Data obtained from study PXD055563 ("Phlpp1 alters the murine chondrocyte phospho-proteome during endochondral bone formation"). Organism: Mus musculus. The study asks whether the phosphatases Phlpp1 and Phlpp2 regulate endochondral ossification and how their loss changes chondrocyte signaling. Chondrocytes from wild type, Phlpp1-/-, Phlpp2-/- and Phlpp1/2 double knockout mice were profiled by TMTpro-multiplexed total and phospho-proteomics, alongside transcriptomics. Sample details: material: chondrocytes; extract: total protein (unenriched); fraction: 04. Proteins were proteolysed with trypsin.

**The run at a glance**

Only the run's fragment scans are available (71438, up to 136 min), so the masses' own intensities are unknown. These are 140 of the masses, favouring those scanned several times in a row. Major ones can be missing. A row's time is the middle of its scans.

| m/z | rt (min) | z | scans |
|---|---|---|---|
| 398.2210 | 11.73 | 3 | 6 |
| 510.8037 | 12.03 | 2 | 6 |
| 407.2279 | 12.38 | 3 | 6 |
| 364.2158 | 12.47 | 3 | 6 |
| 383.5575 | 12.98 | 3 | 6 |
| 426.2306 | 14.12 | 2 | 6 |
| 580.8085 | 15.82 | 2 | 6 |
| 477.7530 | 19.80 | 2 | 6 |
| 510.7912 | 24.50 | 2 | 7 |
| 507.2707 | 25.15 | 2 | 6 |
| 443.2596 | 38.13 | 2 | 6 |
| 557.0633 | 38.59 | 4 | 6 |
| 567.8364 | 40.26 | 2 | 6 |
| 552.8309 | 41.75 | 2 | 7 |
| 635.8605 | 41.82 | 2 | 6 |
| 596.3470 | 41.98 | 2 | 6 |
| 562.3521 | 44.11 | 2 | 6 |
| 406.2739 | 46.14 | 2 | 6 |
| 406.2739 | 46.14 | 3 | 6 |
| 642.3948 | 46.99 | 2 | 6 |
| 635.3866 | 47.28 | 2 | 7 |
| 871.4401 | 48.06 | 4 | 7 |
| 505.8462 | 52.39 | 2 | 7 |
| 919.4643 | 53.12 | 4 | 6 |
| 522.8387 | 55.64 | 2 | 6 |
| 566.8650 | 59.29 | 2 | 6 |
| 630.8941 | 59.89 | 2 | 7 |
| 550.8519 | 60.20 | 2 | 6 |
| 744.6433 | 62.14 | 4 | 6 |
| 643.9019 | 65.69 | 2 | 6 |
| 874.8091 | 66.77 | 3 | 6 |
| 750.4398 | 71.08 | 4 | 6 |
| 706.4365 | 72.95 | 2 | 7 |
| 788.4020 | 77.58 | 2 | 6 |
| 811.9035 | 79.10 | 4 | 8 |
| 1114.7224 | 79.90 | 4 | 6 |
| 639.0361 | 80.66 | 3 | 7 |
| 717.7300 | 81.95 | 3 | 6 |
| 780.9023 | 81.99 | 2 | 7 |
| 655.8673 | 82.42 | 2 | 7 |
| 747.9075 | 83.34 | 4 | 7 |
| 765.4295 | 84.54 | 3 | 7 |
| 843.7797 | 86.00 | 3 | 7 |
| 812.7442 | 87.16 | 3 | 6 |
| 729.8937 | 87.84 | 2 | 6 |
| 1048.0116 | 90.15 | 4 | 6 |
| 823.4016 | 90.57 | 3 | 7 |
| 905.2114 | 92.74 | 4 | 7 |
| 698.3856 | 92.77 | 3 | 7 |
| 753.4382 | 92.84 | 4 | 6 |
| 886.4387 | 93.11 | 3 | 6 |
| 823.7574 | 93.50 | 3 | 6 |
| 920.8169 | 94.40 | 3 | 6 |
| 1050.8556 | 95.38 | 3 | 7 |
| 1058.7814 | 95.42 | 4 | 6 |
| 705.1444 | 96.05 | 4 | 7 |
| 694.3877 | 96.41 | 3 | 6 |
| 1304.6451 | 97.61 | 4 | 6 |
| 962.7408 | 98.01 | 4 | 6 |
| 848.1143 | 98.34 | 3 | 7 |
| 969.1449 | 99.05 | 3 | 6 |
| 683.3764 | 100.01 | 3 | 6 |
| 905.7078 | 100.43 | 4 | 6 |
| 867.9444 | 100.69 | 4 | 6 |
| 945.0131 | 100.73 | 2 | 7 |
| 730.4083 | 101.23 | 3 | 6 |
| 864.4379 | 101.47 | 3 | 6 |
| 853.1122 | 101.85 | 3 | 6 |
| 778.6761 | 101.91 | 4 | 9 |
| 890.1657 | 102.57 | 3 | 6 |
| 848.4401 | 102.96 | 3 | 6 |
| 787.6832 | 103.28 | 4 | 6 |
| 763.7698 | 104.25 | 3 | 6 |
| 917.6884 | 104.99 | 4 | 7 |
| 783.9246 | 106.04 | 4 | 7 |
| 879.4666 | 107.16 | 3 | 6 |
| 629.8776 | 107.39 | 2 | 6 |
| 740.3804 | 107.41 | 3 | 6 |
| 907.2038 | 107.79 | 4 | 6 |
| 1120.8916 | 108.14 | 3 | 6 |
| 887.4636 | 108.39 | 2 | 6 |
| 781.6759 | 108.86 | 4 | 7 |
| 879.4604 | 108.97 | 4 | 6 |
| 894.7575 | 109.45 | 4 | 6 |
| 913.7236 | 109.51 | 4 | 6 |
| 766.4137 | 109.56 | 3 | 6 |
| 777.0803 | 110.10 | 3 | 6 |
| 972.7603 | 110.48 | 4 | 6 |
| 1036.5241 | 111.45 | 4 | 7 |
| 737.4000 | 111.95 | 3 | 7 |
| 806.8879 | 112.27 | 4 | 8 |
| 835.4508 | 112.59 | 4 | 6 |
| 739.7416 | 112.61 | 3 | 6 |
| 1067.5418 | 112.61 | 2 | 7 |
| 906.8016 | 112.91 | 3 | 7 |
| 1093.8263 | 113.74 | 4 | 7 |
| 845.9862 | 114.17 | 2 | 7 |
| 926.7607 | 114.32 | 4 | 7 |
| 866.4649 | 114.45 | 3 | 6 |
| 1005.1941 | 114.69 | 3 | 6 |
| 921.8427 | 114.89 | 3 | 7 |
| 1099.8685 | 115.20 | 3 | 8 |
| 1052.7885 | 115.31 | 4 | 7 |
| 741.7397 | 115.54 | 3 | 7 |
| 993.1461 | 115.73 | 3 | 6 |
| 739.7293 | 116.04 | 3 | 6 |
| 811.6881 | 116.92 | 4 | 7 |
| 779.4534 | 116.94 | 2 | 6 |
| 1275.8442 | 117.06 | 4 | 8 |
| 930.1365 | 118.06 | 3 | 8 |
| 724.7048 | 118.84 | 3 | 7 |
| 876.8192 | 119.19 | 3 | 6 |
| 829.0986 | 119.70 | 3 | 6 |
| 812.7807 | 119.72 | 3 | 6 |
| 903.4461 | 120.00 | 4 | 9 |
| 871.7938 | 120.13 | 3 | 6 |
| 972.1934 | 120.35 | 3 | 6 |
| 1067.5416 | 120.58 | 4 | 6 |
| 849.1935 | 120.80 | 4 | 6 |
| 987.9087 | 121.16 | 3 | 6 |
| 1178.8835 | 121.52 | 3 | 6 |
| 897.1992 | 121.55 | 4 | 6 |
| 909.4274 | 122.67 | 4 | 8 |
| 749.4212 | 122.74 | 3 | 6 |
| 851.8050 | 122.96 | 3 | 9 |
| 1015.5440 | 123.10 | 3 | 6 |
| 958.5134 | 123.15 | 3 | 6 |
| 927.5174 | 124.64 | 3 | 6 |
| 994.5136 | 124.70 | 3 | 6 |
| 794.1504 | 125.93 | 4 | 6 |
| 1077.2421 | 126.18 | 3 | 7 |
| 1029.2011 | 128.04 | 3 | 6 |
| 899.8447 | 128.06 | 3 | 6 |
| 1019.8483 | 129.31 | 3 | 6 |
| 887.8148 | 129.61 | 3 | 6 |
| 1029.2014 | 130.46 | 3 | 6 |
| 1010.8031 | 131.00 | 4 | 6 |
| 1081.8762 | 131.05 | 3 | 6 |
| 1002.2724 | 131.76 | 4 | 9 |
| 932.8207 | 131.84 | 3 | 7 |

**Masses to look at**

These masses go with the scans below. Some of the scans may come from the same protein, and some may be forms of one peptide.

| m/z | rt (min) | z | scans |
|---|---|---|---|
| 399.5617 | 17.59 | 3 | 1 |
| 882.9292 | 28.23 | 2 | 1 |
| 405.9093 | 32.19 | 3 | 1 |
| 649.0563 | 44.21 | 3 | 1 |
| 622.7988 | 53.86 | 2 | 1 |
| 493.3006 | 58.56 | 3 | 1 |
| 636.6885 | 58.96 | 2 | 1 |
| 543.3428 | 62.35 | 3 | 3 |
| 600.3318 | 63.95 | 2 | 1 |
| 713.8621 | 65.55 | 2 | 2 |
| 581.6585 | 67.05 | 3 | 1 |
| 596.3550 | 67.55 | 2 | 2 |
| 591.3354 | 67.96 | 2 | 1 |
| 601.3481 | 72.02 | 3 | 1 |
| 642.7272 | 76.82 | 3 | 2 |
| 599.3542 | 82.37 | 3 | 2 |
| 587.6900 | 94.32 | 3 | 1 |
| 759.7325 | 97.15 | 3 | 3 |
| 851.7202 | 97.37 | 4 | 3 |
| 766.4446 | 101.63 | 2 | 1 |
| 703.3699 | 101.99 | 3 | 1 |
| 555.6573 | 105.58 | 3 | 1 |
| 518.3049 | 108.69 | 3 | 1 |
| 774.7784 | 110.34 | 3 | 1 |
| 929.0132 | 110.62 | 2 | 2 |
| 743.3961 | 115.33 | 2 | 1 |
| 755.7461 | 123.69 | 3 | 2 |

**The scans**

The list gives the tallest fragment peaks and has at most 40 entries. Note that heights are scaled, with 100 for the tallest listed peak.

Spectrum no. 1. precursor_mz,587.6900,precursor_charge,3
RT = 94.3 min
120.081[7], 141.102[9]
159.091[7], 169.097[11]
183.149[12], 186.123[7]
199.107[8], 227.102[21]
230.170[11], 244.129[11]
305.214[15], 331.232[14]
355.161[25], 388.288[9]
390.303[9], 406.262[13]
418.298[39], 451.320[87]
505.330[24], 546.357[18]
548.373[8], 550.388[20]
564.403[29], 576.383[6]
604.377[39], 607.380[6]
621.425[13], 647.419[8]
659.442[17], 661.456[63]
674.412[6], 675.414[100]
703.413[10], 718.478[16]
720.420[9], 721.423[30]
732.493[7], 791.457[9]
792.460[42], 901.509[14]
Rank 1: (tmtpro)-LWAPEQAPLK(tmtpro), probability 0.99
Protein: Destrin (Dstn, Q9R0P5)
Marked peaks: 675.414 = b3, 451.320 = y1, 661.456 = y3, 418.298 = b1, 604.377 = b2, 564.403 = y2, 355.161 = int PEQ, 227.102 = int PE, 305.214 = whole tag, 901.509 = b5, 331.232 = y3²⁺, 169.097 = int AP, 141.102 = int AP-CO, 390.303 = a1, 199.107 = int PE-CO, 647.419 = a3, 159.091 = imm. W, 732.493 = y4, 576.383 = a2

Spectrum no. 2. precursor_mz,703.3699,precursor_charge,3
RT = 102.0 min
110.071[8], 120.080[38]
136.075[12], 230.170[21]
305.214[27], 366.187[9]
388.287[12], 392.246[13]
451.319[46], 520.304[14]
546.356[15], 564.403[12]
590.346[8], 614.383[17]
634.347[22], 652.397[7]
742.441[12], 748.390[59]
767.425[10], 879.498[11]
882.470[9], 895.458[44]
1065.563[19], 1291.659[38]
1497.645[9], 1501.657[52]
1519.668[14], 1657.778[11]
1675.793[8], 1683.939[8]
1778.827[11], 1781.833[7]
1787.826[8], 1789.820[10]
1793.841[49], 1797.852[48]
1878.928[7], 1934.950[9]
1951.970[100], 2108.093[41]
Rank 1: no reliable match

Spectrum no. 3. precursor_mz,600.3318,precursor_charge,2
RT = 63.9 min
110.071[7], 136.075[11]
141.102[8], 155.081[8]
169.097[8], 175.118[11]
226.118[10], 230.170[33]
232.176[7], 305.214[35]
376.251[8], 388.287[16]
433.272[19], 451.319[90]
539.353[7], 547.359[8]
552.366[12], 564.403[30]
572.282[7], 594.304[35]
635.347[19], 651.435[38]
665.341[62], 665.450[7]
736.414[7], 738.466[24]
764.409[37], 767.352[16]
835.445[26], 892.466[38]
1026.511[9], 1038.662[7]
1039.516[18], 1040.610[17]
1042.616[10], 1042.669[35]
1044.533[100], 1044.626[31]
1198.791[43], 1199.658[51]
Rank 1: no peptide assigned
Seems to contain ions of: (tmtpro)-SSDAVAGPASSLK(tmtpro), charge 3, m/z 600.01; its peaks: 451.319 = y1, 564.403 = y2, 594.304 = b3, 651.435 = y3, 665.341 = b4, 738.466 = y4, 764.409 = b5, 835.445 = b6, 892.466 = b7

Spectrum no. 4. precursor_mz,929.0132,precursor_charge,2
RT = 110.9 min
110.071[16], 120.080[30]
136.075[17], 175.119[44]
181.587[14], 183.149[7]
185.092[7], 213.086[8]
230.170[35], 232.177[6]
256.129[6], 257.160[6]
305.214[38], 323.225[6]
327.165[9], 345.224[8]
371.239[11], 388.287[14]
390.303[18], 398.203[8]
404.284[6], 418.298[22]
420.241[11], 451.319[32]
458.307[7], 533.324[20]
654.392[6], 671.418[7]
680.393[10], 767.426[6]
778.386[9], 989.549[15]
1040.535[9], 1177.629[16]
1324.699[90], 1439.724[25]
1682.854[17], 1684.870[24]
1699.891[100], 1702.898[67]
Rank 1: (tmtpro)-LDFSTGNFNVLAVR, probability 0.99
Protein: Translocating chain-associated membrane protein 1 (Tram1, Q91V04)
Marked peaks: 1324.699 = y12, 175.119 = y1, 305.214 = whole tag, 120.080 = imm. F, 1439.724 = y13, 418.298 = b1, 533.324 = b2, 390.303 = a1, 1177.629 = y11, 989.549 = y9, 680.393 = b3, 345.224 = y3, 671.418 = y6, 458.307 = y4, 257.160 = y2-NH3, 654.392 = y6-NH3, 767.426 = b4

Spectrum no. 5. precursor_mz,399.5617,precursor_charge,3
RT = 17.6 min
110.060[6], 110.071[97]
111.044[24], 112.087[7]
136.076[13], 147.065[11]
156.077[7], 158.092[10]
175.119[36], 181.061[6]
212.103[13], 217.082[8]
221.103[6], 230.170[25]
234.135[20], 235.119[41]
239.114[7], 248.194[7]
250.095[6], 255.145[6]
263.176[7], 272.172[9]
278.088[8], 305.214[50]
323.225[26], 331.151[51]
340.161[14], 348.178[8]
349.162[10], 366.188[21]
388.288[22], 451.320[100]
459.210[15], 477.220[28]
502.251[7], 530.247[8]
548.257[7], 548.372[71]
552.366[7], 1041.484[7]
Rank 1: HPNQATPK(tmtpro), probability 0.99
Protein: Enhancer of mRNA-decapping protein 3 (Edc3, Q8K2D3)
Marked peaks: 451.320 = y1, 110.071 = imm. H, 548.372 = y2, 331.151 = b3-H2O, 305.214 = whole tag, 235.119 = b2, 477.220 = b4, 459.210 = b4-H2O, 340.161 = int PNQ, 212.103 = int PN, 349.162 = b3, 530.247 = b5-H2O, 239.114 = b4²⁺, 548.257 = b5

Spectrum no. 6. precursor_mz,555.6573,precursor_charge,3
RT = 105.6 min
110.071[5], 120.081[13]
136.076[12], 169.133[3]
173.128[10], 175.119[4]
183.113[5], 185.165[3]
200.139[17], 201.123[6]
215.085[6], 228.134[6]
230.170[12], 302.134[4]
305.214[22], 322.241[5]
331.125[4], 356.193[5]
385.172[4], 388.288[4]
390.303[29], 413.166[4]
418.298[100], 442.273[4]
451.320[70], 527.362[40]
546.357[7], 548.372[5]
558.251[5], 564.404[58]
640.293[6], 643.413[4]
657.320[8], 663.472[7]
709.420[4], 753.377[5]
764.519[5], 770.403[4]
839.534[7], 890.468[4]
Rank 1: NLQSDVLMTVIK(tmtpro), probability 0.99
Protein: ATP-dependent DNA/RNA helicase DHX36 (Dhx36, Q8VHK9)
Marked peaks: 451.320 = y1, 564.404 = y2, 305.214 = whole tag, 200.139 = a2, 657.320 = b6, 663.472 = y3, 228.134 = b2, 640.293 = b6-NH3, 764.519 = y4, 753.377 = b7-NH3, 558.251 = b5, 356.193 = b3, 331.125 = int QSD, 302.134 = int SDV, 770.403 = b7

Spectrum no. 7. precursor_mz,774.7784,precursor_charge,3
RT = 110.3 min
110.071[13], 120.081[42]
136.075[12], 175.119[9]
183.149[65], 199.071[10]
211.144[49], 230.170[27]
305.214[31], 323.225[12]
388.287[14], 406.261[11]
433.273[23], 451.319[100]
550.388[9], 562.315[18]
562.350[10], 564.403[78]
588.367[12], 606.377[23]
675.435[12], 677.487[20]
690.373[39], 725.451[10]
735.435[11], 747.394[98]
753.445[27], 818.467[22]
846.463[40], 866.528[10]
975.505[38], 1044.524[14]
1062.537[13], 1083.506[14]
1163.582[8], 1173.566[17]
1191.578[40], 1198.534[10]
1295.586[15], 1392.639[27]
Rank 1: (tmtpro)-QEQGVESEPLFPILK(tmtpro), probability 0.99
Protein: Splicing factor Cactin (Cactin, Q9CS00)
Marked peaks: 451.319 = y1, 747.394 = b4, 564.403 = y2, 183.149 = int PL-CO, 211.144 = int PL, 120.081 = imm. F, 1191.578 = b8, 846.463 = b5, 690.373 = b3, 975.505 = b6, 305.214 = whole tag, 433.273 = b1, 818.467 = a5, 677.487 = y3, 562.315 = b2, 1173.566 = b8-H2O, 1044.524 = b7-H2O, 1062.537 = b7, 1163.582 = a8

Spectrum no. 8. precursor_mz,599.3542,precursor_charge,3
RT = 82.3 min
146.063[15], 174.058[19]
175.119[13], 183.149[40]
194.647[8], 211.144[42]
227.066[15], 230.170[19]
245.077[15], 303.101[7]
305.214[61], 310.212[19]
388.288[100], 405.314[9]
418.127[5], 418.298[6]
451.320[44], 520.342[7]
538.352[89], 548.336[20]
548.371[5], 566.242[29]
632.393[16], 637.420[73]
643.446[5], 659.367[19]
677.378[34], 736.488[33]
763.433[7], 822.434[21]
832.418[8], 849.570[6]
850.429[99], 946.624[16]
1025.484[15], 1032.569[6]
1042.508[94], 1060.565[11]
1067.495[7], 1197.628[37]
Rank 1: (ac)-MEDK(tmtpro)PLVVSK(tmtpro), probability 0.99
Protein: Proteasome assembly chaperone 3 (Psmg3, Q9CZH3)
Marked peaks: 850.429 = b4, 538.352 = y2, 637.420 = y3, 305.214 = whole tag, 451.320 = y1, 211.144 = int PL, 183.149 = int PL-CO, 677.378 = int EDK(tmtpro), 736.488 = y4, 822.434 = a4, 548.336 = int DK(tmtpro), 659.367 = int EDK(tmtpro)-H2O, 174.058 = b1, 310.212 = int PLV, 946.624 = y6, 245.077 = int ED, 146.063 = a1, 227.066 = int ED-H2O, 1060.565 = b6, 832.418 = b4-H2O, 303.101 = b2, 520.342 = y2-H2O, 849.570 = y5, 1032.569 = a6, 418.127 = b3, 643.446 = int K(tmtpro)PL

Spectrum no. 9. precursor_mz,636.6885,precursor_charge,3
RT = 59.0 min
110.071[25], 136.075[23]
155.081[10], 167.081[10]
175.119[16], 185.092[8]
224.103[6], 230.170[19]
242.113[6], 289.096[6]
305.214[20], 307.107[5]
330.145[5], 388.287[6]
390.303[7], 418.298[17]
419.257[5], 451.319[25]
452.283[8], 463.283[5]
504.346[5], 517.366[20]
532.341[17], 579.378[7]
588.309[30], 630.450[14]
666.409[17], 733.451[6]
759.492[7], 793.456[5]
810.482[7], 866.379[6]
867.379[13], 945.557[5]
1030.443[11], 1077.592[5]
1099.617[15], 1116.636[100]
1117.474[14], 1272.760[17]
Rank 1: (tmtpro)-IVIEEGC(cam)HSQK(tmtpro), probability 0.99
Protein: DNA-directed RNA polymerase I subunit RPA2 (Polr1b, P70700)
Marked peaks: 451.319 = y1, 110.071 = imm. H, 305.214 = whole tag, 517.366 = b2, 666.409 = y3, 418.298 = b1, 630.450 = b3, 759.492 = b4, 390.303 = a1, 579.378 = y2, 945.557 = b6

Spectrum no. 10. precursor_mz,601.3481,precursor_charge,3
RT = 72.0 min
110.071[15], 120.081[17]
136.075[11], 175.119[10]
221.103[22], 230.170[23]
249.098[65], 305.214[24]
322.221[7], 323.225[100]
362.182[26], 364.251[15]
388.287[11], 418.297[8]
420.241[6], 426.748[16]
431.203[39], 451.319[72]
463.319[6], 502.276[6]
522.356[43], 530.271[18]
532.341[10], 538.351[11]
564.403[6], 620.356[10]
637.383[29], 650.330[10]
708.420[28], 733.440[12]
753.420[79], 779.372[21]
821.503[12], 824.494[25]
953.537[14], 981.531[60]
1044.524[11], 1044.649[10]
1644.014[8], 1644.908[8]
Rank 1: (tmtpro)-Q(-nh3)HLSVELADAK(tmtpro), probability 0.70
Protein: Girdin (Ccdc88a, Q5SNZ0), if the peptide is right
Marked peaks: 753.420 = b4, 451.319 = y1, 981.531 = b6, 522.356 = y2, 637.383 = y3, 708.420 = y4, 305.214 = whole tag, 426.748 = b5²⁺, 110.071 = imm. H, 953.537 = a6, 821.503 = y5, 620.356 = y3-NH3

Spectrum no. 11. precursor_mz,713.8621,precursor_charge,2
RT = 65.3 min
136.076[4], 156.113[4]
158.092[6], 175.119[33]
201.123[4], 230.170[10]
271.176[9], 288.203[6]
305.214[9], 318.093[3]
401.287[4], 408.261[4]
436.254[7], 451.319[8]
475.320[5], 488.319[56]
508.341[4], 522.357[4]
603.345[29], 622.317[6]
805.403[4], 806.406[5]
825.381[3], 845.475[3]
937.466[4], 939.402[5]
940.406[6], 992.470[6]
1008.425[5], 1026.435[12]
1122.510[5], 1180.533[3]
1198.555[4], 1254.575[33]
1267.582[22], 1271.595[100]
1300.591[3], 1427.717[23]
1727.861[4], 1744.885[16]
Rank 1: (tmtpro)-MGESDDSILR, probability 0.99
Protein: Small ribosomal subunit protein eS21 (Rps21, Q9CQR2)
Marked peaks: 488.319 = y4, 175.119 = y1, 603.345 = y5, 1026.435 = b7, 271.176 = y2-NH3, 305.214 = whole tag, 436.254 = b1, 622.317 = b3, 158.092 = y1-NH3, 288.203 = y2, 939.402 = b6, 1008.425 = b7-H2O, 805.403 = y7, 401.287 = y3, 408.261 = a1, 318.093 = int SDD

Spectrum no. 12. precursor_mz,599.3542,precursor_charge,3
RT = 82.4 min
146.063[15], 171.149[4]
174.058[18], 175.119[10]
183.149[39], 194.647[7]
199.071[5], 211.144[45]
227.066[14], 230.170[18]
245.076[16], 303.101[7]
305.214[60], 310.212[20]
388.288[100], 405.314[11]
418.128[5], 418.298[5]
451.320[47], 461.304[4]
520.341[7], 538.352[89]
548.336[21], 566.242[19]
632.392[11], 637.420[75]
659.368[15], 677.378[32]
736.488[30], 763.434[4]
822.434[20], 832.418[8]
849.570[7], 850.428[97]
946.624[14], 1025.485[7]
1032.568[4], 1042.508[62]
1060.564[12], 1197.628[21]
The same precursor as scan 8 and at about the same time. The peaks in common include scan 8's b4, b6, y1, y2, y3, y4, y5 and y6.
Rank 1: (ac)-MEDK(tmtpro)PLVVSK(tmtpro), probability 0.99
Protein: Proteasome assembly chaperone 3 (Psmg3, Q9CZH3)
Marked peaks: 850.428 = b4, 538.352 = y2, 637.420 = y3, 305.214 = whole tag, 451.320 = y1, 211.144 = int PL, 183.149 = int PL-CO, 677.378 = int EDK(tmtpro), 736.488 = y4, 548.336 = int DK(tmtpro), 822.434 = a4, 310.212 = int PLV, 174.058 = b1, 245.076 = int ED, 146.063 = a1, 659.368 = int EDK(tmtpro)-H2O, 227.066 = int ED-H2O, 946.624 = y6, 1060.564 = b6, 832.418 = b4-H2O, 849.570 = y5, 303.101 = b2, 520.341 = y2-H2O, 418.128 = b3, 1032.568 = a6

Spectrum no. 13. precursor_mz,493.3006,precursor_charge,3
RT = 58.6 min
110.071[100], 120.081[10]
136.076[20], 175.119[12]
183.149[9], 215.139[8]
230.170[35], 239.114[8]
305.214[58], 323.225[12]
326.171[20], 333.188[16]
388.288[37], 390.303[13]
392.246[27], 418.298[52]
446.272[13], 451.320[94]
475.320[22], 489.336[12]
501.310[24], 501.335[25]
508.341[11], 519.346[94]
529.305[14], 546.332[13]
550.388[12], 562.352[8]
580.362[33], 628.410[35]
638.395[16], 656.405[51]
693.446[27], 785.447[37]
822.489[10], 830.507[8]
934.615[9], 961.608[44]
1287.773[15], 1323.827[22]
Rank 1: (tmtpro)-LTHELEK(tmtpro), probability 0.99
Protein: Girdin (Ccdc88a, Q5SNZ0)
Marked peaks: 110.071 = imm. H, 519.346 = b2, 451.320 = y1, 305.214 = whole tag, 418.298 = b1, 656.405 = b3, 785.447 = b4, 628.410 = a3, 580.362 = y2, 693.446 = y3, 501.335 = b2-H2O, 638.395 = b3-H2O, 390.303 = a1, 822.489 = y4, 562.352 = y2-H2O, 239.114 = int TH

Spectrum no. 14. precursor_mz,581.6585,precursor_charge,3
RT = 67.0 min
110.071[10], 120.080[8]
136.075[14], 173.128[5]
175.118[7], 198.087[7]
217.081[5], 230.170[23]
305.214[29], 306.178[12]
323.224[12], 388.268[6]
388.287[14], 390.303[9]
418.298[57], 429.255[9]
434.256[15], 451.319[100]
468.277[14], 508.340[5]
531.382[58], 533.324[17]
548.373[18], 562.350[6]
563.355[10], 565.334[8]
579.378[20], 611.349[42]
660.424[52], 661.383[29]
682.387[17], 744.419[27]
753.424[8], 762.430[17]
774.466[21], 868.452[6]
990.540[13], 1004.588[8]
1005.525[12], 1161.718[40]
Rank 1: (tmtpro)-LIENTDAAC(cam)K(tmtpro), probability 0.99
Protein: Glutathione S-transferase kappa 1 (Gstk1, Q9DCM2)
Marked peaks: 451.319 = y1, 531.382 = b2, 418.298 = b1, 660.424 = b3, 611.349 = y2, 305.214 = whole tag, 774.466 = b4, 682.387 = y3, 990.540 = b6, 306.178 = y2²⁺, 390.303 = a1, 753.424 = y4, 868.452 = y5, 217.081 = int TD

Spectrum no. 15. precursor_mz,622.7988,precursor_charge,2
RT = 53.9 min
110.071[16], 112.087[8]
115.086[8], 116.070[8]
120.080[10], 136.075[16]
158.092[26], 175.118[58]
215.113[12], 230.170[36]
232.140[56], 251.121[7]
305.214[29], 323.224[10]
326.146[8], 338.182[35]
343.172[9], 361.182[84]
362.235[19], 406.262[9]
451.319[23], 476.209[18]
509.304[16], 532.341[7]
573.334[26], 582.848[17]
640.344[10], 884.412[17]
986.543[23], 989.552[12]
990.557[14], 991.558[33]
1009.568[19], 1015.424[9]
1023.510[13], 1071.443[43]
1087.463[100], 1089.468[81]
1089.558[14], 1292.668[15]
Rank 1: (tmtpro)-GFMEDEGR, probability 0.99
Protein: General transcription factor 3C polypeptide 1 (Gtf3c1, Q8K284)
Marked peaks: 361.182 = y3, 175.118 = y1, 232.140 = y2, 305.214 = whole tag, 158.092 = y1-NH3, 362.235 = b1, 476.209 = y4, 884.412 = b5, 509.304 = b2, 215.113 = y2-NH3, 120.080 = imm. F, 640.344 = b3, 343.172 = y3-H2O, 112.087 = imm. R-NH3

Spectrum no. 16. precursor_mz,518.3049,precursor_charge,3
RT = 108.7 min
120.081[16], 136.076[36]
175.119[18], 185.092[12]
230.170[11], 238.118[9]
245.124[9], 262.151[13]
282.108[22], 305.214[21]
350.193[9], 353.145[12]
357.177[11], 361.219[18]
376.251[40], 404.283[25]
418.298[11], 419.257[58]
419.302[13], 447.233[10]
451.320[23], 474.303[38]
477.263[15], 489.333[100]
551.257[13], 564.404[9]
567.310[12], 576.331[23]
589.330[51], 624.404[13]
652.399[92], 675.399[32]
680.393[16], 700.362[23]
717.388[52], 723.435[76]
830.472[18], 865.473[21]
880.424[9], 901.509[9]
Rank 1: (tmtpro)-ALYALQDIVSR, probability 0.99
Protein: Pericentriolar material 1 protein (Pcm1, Q9R0L6)
Marked peaks: 489.333 = b2, 652.399 = b3, 723.435 = b4, 717.388 = y6, 589.330 = y5, 376.251 = b1, 474.303 = y4, 136.076 = imm. Y, 700.362 = y6-NH3, 305.214 = whole tag, 830.472 = y7, 175.119 = y1, 361.219 = y3, 624.404 = a3, 262.151 = y2, 357.177 = int LQD, 350.193 = y6-H2O²⁺, 901.509 = y8, 245.124 = y2-NH3

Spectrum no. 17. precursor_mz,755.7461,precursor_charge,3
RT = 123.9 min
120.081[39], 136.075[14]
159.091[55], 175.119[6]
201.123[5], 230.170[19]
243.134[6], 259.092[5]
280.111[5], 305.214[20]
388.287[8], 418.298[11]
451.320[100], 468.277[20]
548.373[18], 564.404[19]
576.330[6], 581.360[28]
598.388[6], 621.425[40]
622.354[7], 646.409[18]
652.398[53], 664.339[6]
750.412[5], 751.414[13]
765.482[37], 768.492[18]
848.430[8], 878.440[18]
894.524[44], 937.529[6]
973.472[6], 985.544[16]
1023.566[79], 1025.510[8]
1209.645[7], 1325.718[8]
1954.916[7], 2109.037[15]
Rank 1: (tmtpro)-YIALEEWAGC(cam)FGIK(tmtpro), probability 0.99
Protein: SPARC (Sparc, P07214)
Marked peaks: 451.320 = y1, 1023.566 = b6, 159.091 = imm. W, 652.398 = b3, 894.524 = b5, 621.425 = y3, 120.081 = imm. F, 765.482 = b4, 581.360 = b2, 305.214 = whole tag, 468.277 = b1, 564.404 = y2, 768.492 = y4, 985.544 = y6, 136.075 = imm. Y, 1209.645 = b7, 243.134 = int LE, 259.092 = int EE

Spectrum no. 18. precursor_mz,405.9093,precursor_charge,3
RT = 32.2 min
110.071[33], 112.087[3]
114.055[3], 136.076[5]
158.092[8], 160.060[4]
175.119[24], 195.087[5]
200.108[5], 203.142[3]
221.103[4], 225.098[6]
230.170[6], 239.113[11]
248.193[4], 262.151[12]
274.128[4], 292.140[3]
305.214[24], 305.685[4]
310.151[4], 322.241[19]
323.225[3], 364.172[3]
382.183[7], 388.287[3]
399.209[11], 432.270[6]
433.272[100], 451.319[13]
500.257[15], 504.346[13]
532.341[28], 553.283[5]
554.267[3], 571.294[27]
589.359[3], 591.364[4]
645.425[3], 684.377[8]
Rank 1: (tmtpro)-QVLATHSR, probability 0.99
Protein: Mitochondrial-processing peptidase subunit alpha (Pmpca, Q9DC61)
Marked peaks: 433.272 = b1, 110.071 = imm. H, 532.341 = b2, 571.294 = y5, 305.214 = whole tag, 175.119 = y1, 500.257 = y4, 504.346 = a2, 262.151 = y2, 239.113 = int TH, 399.209 = y3, 684.377 = y6, 158.092 = y1-NH3, 382.183 = y3-NH3, 225.098 = int HS, 200.108 = y3²⁺, 553.283 = y5-H2O, 221.103 = int TH-H2O, 310.151 = int ATH, 292.140 = int ATH-H2O, 645.425 = b3, 554.267 = y5-NH3, 112.087 = imm. R-NH3

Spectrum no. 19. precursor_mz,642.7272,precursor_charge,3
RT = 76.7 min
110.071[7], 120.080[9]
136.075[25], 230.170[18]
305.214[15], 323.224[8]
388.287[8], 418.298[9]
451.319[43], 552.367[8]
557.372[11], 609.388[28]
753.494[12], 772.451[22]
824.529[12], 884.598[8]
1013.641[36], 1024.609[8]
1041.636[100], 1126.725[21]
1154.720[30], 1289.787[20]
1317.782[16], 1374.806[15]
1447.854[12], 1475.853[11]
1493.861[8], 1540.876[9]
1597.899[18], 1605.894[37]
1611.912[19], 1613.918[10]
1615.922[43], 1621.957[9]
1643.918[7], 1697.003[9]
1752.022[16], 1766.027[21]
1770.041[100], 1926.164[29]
Rank 1: no peptide assigned

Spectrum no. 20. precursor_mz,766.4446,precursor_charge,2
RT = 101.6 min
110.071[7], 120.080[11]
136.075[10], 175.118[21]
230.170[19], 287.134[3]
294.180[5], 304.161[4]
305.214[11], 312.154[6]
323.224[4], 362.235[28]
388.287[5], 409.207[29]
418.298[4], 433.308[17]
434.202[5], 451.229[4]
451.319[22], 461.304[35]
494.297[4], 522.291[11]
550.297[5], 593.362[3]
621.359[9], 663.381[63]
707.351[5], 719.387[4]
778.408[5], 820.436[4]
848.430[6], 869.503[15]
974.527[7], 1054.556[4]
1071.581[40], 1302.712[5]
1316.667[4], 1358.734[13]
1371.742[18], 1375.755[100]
Rank 1: (tmtpro)-GVPPVDIVFER, probability 0.99
Protein: General transcription factor 3C polypeptide 1 (Gtf3c1, Q8K284)
Marked peaks: 663.381 = y5, 1071.581 = y9, 461.304 = b2, 409.207 = int PPVD, 362.235 = b1, 175.118 = y1, 433.308 = a2, 869.503 = b6, 305.214 = whole tag, 522.291 = int PPVDI, 120.080 = imm. F, 621.359 = int PPVDIV, 974.527 = y8, 312.154 = int PVD, 778.408 = y6, 550.297 = y4, 434.202 = y3-NH3, 294.180 = int VPP, 304.161 = y2, 1054.556 = y9-NH3, 451.229 = y3, 287.134 = y2-NH3

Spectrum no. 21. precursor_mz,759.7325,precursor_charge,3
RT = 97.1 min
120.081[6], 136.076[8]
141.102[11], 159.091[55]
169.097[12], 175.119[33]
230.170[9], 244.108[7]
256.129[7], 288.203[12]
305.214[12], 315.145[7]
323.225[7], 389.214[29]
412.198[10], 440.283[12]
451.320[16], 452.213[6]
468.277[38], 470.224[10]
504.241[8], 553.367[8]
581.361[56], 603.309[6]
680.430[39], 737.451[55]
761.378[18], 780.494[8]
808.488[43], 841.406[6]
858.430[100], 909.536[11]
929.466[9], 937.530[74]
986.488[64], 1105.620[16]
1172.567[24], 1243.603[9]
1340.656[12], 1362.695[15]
Rank 1: (tmtpro)-YLVGAEPAWGAPGTVDVDR, probability 0.99
Protein: Mitochondrial-processing peptidase subunit alpha (Pmpca, Q9DC61)
Marked peaks: 858.430 = y8, 937.530 = b6, 986.488 = y10, 581.361 = b2, 159.091 = imm. W, 737.451 = b4, 808.488 = b5, 680.430 = b3, 468.277 = b1, 175.119 = y1, 389.214 = y3, 1172.567 = y11, 761.378 = y7, 1105.620 = b8, 169.097 = int PA, 1340.656 = y13, 305.214 = whole tag, 440.283 = a1, 141.102 = int PA-CO, 909.536 = a6, 470.224 = int PGTVD, 412.198 = int PAWG, 929.466 = y9, 1243.603 = y12, 136.076 = imm. Y, 553.367 = a2, 504.241 = y4, 780.494 = a5, 244.108 = y4-NH3²⁺, 256.129 = int PGT, 315.145 = int AWG, 841.406 = y8-NH3, 603.309 = y5

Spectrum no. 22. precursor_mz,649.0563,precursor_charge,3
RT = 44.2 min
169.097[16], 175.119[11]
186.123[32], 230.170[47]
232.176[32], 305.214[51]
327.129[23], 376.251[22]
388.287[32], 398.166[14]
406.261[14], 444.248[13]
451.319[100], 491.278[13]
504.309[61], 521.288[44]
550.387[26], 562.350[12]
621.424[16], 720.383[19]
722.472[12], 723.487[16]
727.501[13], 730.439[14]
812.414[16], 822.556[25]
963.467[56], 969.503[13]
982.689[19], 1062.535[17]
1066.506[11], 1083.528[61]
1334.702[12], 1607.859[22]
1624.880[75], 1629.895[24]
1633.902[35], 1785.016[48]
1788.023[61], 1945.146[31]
Rank 1: (tmtpro)-TDQAQDVK(tmtpro)K(tmtpro), probability 0.99
Protein: Signal recognition particle 9 kDa protein (Srp9, P49962)
Marked peaks: 451.319 = y1, 963.467 = b6, 305.214 = whole tag, 521.288 = b2, 1945.146 = p, 982.689 = y3, 720.383 = b4, 1062.535 = b7, 406.261 = b1

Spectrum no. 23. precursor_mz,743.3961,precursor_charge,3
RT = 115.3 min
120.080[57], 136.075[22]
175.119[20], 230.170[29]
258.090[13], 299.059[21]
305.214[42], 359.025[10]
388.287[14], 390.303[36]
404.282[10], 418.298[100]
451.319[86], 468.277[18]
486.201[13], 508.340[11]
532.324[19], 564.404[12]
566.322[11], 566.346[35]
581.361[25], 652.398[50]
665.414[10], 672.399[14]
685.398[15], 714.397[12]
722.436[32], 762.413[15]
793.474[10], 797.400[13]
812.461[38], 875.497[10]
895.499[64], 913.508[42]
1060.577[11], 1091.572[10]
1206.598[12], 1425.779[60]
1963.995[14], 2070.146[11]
Rank 1: (tmtpro)-YIAPC(cam)LDSELTEFPLR, probability 0.90
Protein: SPARC (Sparc, P07214)
Marked peaks: 120.080 = imm. F, 652.398 = b3, 305.214 = whole tag, 581.361 = b2, 136.075 = imm. Y, 175.119 = y1, 532.324 = y4, 468.277 = b1, 762.413 = y6, 486.201 = int PC(cam)LD, 1206.598 = y10, 875.497 = y7, 1091.572 = y9
Looks chimeric with: (tmtpro)-GFGFVTFMDQAGVDK(tmtpro), charge 3, m/z 743.06; its peaks: 451.319 = y1, 566.322 = b3, 566.346 = y2, 665.414 = y3, 722.436 = y4, 793.474 = y5, 812.461 = b5, 913.508 = b6, 1060.577 = b7

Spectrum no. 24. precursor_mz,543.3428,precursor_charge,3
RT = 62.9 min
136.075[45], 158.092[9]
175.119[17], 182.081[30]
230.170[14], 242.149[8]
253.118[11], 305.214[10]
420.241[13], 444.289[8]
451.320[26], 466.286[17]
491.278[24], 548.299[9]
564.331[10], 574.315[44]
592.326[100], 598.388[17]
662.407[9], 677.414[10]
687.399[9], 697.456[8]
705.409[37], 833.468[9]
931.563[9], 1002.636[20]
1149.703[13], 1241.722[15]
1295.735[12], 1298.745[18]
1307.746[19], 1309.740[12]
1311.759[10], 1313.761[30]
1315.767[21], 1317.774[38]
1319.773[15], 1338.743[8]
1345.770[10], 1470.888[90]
Rank 1: (tmtpro)-RLQTQVFK(tmtpro), probability 0.90
Protein: Small ribosomal subunit protein uS4 (Rps9, Q6ZWN5)
Marked peaks: 451.320 = y1, 466.286 = b5²⁺, 598.388 = y2, 1149.703 = y7-H2O, 305.214 = whole tag, 931.563 = b5, 697.456 = y3

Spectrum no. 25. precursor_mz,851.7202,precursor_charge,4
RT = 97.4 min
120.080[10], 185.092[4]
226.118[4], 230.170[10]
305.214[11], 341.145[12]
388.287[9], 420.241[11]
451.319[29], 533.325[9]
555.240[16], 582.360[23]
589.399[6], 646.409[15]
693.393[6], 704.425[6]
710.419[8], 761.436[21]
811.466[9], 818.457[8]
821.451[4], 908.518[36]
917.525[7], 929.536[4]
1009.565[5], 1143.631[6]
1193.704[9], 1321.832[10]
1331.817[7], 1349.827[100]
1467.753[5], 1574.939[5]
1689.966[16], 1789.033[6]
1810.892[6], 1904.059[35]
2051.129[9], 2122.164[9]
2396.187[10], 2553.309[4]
Rank 1: (tmtpro)-DLLN(deam)GVK(tmtpro)PQDVDFATTATPTQMK(tmtpro), probability 0.99
Protein: CCA tRNA nucleotidyltransferase 1, mitochondrial (Trnt1, Q8K1J6)
Marked peaks: 1349.827 = b7, 908.518 = y5, 1904.059 = b12, 451.319 = y1, 582.360 = y2, 761.436 = b4, 1689.966 = b10, 555.240 = int PQDVD, 646.409 = b3, 341.145 = int PQD, 305.214 = whole tag, 420.241 = b1, 1321.832 = a7, 120.080 = imm. F, 533.325 = b2, 811.466 = y4, 2122.164 = b14, 2051.129 = b13, 710.419 = y3, 818.457 = b5, 917.525 = b6, 1331.817 = b7-H2O, 589.399 = int GVK(tmtpro), 704.425 = int N(deam)GVK(tmtpro), 693.393 = y3-NH3, 1789.033 = b11, 1009.565 = y6, 1574.939 = b9, 226.118 = int PQ

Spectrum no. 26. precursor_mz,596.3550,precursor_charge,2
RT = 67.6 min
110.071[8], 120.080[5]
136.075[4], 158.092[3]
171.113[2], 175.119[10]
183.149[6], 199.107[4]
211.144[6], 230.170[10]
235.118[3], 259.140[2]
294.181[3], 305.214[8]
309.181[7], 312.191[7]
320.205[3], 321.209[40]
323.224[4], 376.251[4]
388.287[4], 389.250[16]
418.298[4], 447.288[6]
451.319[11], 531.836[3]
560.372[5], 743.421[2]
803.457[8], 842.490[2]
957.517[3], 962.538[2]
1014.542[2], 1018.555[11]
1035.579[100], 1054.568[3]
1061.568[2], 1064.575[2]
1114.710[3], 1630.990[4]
Rank 1: (tmtpro)-AALQDLTR, probability 0.99
Protein: DNA-directed RNA polymerase I subunit RPA2 (Polr1b, P70700)
Marked peaks: 389.250 = y3, 175.119 = y1, 305.214 = whole tag, 803.457 = b5, 447.288 = b2, 560.372 = b3, 376.251 = b1, 158.092 = y1-NH3, 259.140 = y2-NH3

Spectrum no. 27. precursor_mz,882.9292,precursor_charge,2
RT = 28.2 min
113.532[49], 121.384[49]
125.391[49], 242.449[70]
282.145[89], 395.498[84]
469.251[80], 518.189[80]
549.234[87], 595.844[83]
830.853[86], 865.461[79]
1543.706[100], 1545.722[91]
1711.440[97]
Rank 1: unknown

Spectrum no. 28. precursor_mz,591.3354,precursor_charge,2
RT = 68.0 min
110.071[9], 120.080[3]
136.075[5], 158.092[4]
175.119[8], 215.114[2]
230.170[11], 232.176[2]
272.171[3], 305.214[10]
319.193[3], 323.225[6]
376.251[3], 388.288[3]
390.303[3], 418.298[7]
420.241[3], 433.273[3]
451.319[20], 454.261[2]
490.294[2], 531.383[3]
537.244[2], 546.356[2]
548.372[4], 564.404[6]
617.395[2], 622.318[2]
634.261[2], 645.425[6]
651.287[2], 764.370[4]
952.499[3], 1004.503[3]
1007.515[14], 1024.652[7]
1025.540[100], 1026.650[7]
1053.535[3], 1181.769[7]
Rank 1: (tmtpro)-ILNMSSGR, probability 0.90
Protein: 3-hydroxyisobutyrate dehydrogenase, mitochondrial (Hibadh, Q99L13)
Marked peaks: 305.214 = whole tag, 175.119 = y1, 418.298 = b1, 645.425 = b3, 764.370 = y7, 158.092 = y1-NH3, 390.303 = a1, 531.383 = b2, 215.114 = y2-NH3, 651.287 = y6, 537.244 = y5, 634.261 = y6-NH3

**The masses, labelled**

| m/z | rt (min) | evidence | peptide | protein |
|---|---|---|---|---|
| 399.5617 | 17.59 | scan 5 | HPNQATPK(tmtpro) | Edc3 |
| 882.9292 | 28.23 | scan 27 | unassigned | - |
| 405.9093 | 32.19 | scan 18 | (tmtpro)-QVLATHSR | Pmpca |
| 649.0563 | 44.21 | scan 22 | (tmtpro)-TDQAQDVK(tmtpro)K(tmtpro) | Srp9 |
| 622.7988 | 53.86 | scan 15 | (tmtpro)-GFMEDEGR | Gtf3c1 |
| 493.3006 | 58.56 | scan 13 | (tmtpro)-LTHELEK(tmtpro) | Ccdc88a |
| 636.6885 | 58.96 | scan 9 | (tmtpro)-IVIEEGC(cam)HSQK(tmtpro) | Polr1b |
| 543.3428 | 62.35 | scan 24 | (tmtpro)-RLQTQVFK(tmtpro) | Rps9 |
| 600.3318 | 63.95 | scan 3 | unassigned | - |
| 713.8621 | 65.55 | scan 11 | (tmtpro)-MGESDDSILR | Rps21 |
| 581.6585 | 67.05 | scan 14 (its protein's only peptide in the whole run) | (tmtpro)-LIENTDAAC(cam)K(tmtpro) | Gstk1 (rests on one peptide) |
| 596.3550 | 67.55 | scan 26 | (tmtpro)-AALQDLTR | Polr1b |
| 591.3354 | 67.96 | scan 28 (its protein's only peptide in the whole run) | (tmtpro)-ILNMSSGR | Hibadh (rests on one peptide) |
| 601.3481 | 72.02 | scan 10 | (tmtpro)-Q(-nh3)HLSVELADAK(tmtpro) (uncertain) | Ccdc88a, if the peptide is right |
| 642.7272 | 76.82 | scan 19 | unassigned | - |
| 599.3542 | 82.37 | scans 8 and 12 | (ac)-MEDK(tmtpro)PLVVSK(tmtpro) | Psmg3 |
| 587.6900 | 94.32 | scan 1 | (tmtpro)-LWAPEQAPLK(tmtpro) | Dstn |
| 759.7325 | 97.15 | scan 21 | (tmtpro)-YLVGAEPAWGAPGTVDVDR | Pmpca |
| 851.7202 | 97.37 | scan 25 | (tmtpro)-DLLN(deam)GVK(tmtpro)PQDVDFATTATPTQMK(tmtpro) | Trnt1 |
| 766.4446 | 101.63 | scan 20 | (tmtpro)-GVPPVDIVFER | Gtf3c1 |
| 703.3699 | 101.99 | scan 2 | unassigned | - |
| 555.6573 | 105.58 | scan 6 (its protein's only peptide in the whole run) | NLQSDVLMTVIK(tmtpro) | Dhx36 (rests on one peptide) |
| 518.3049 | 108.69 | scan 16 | (tmtpro)-ALYALQDIVSR | Pcm1 |
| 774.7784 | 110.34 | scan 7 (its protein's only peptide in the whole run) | (tmtpro)-QEQGVESEPLFPILK(tmtpro) | Cactin (rests on one peptide) |
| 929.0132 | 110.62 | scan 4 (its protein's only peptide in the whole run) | (tmtpro)-LDFSTGNFNVLAVR | Tram1 (rests on one peptide) |
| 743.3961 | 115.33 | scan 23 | (tmtpro)-YIAPC(cam)LDSELTEFPLR | Sparc |
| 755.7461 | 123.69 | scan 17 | (tmtpro)-YIALEEWAGC(cam)FGIK(tmtpro) | Sparc |

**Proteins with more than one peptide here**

- Scans 9 and 26: 2 peptides of DNA-directed RNA polymerase I subunit RPA2 (Polr1b, P70700). These scans cover residues 33-40 and 288-298 of its 1135 residues.
- Scans 15 and 20: 2 peptides of General transcription factor 3C polypeptide 1 (Gtf3c1, Q8K284). These scans cover residues 359-369 and 418-425 of its 2101 residues.
- Scans 17 and 23: 2 peptides of SPARC (Sparc, P07214). These scans cover residues 150-165 and 279-292 of its 302 residues.
- Scans 18 and 21: 2 peptides of Mitochondrial-processing peptidase subunit alpha (Pmpca, Q9DC61). These scans cover residues 269-287 and 451-458 of its 524 residues.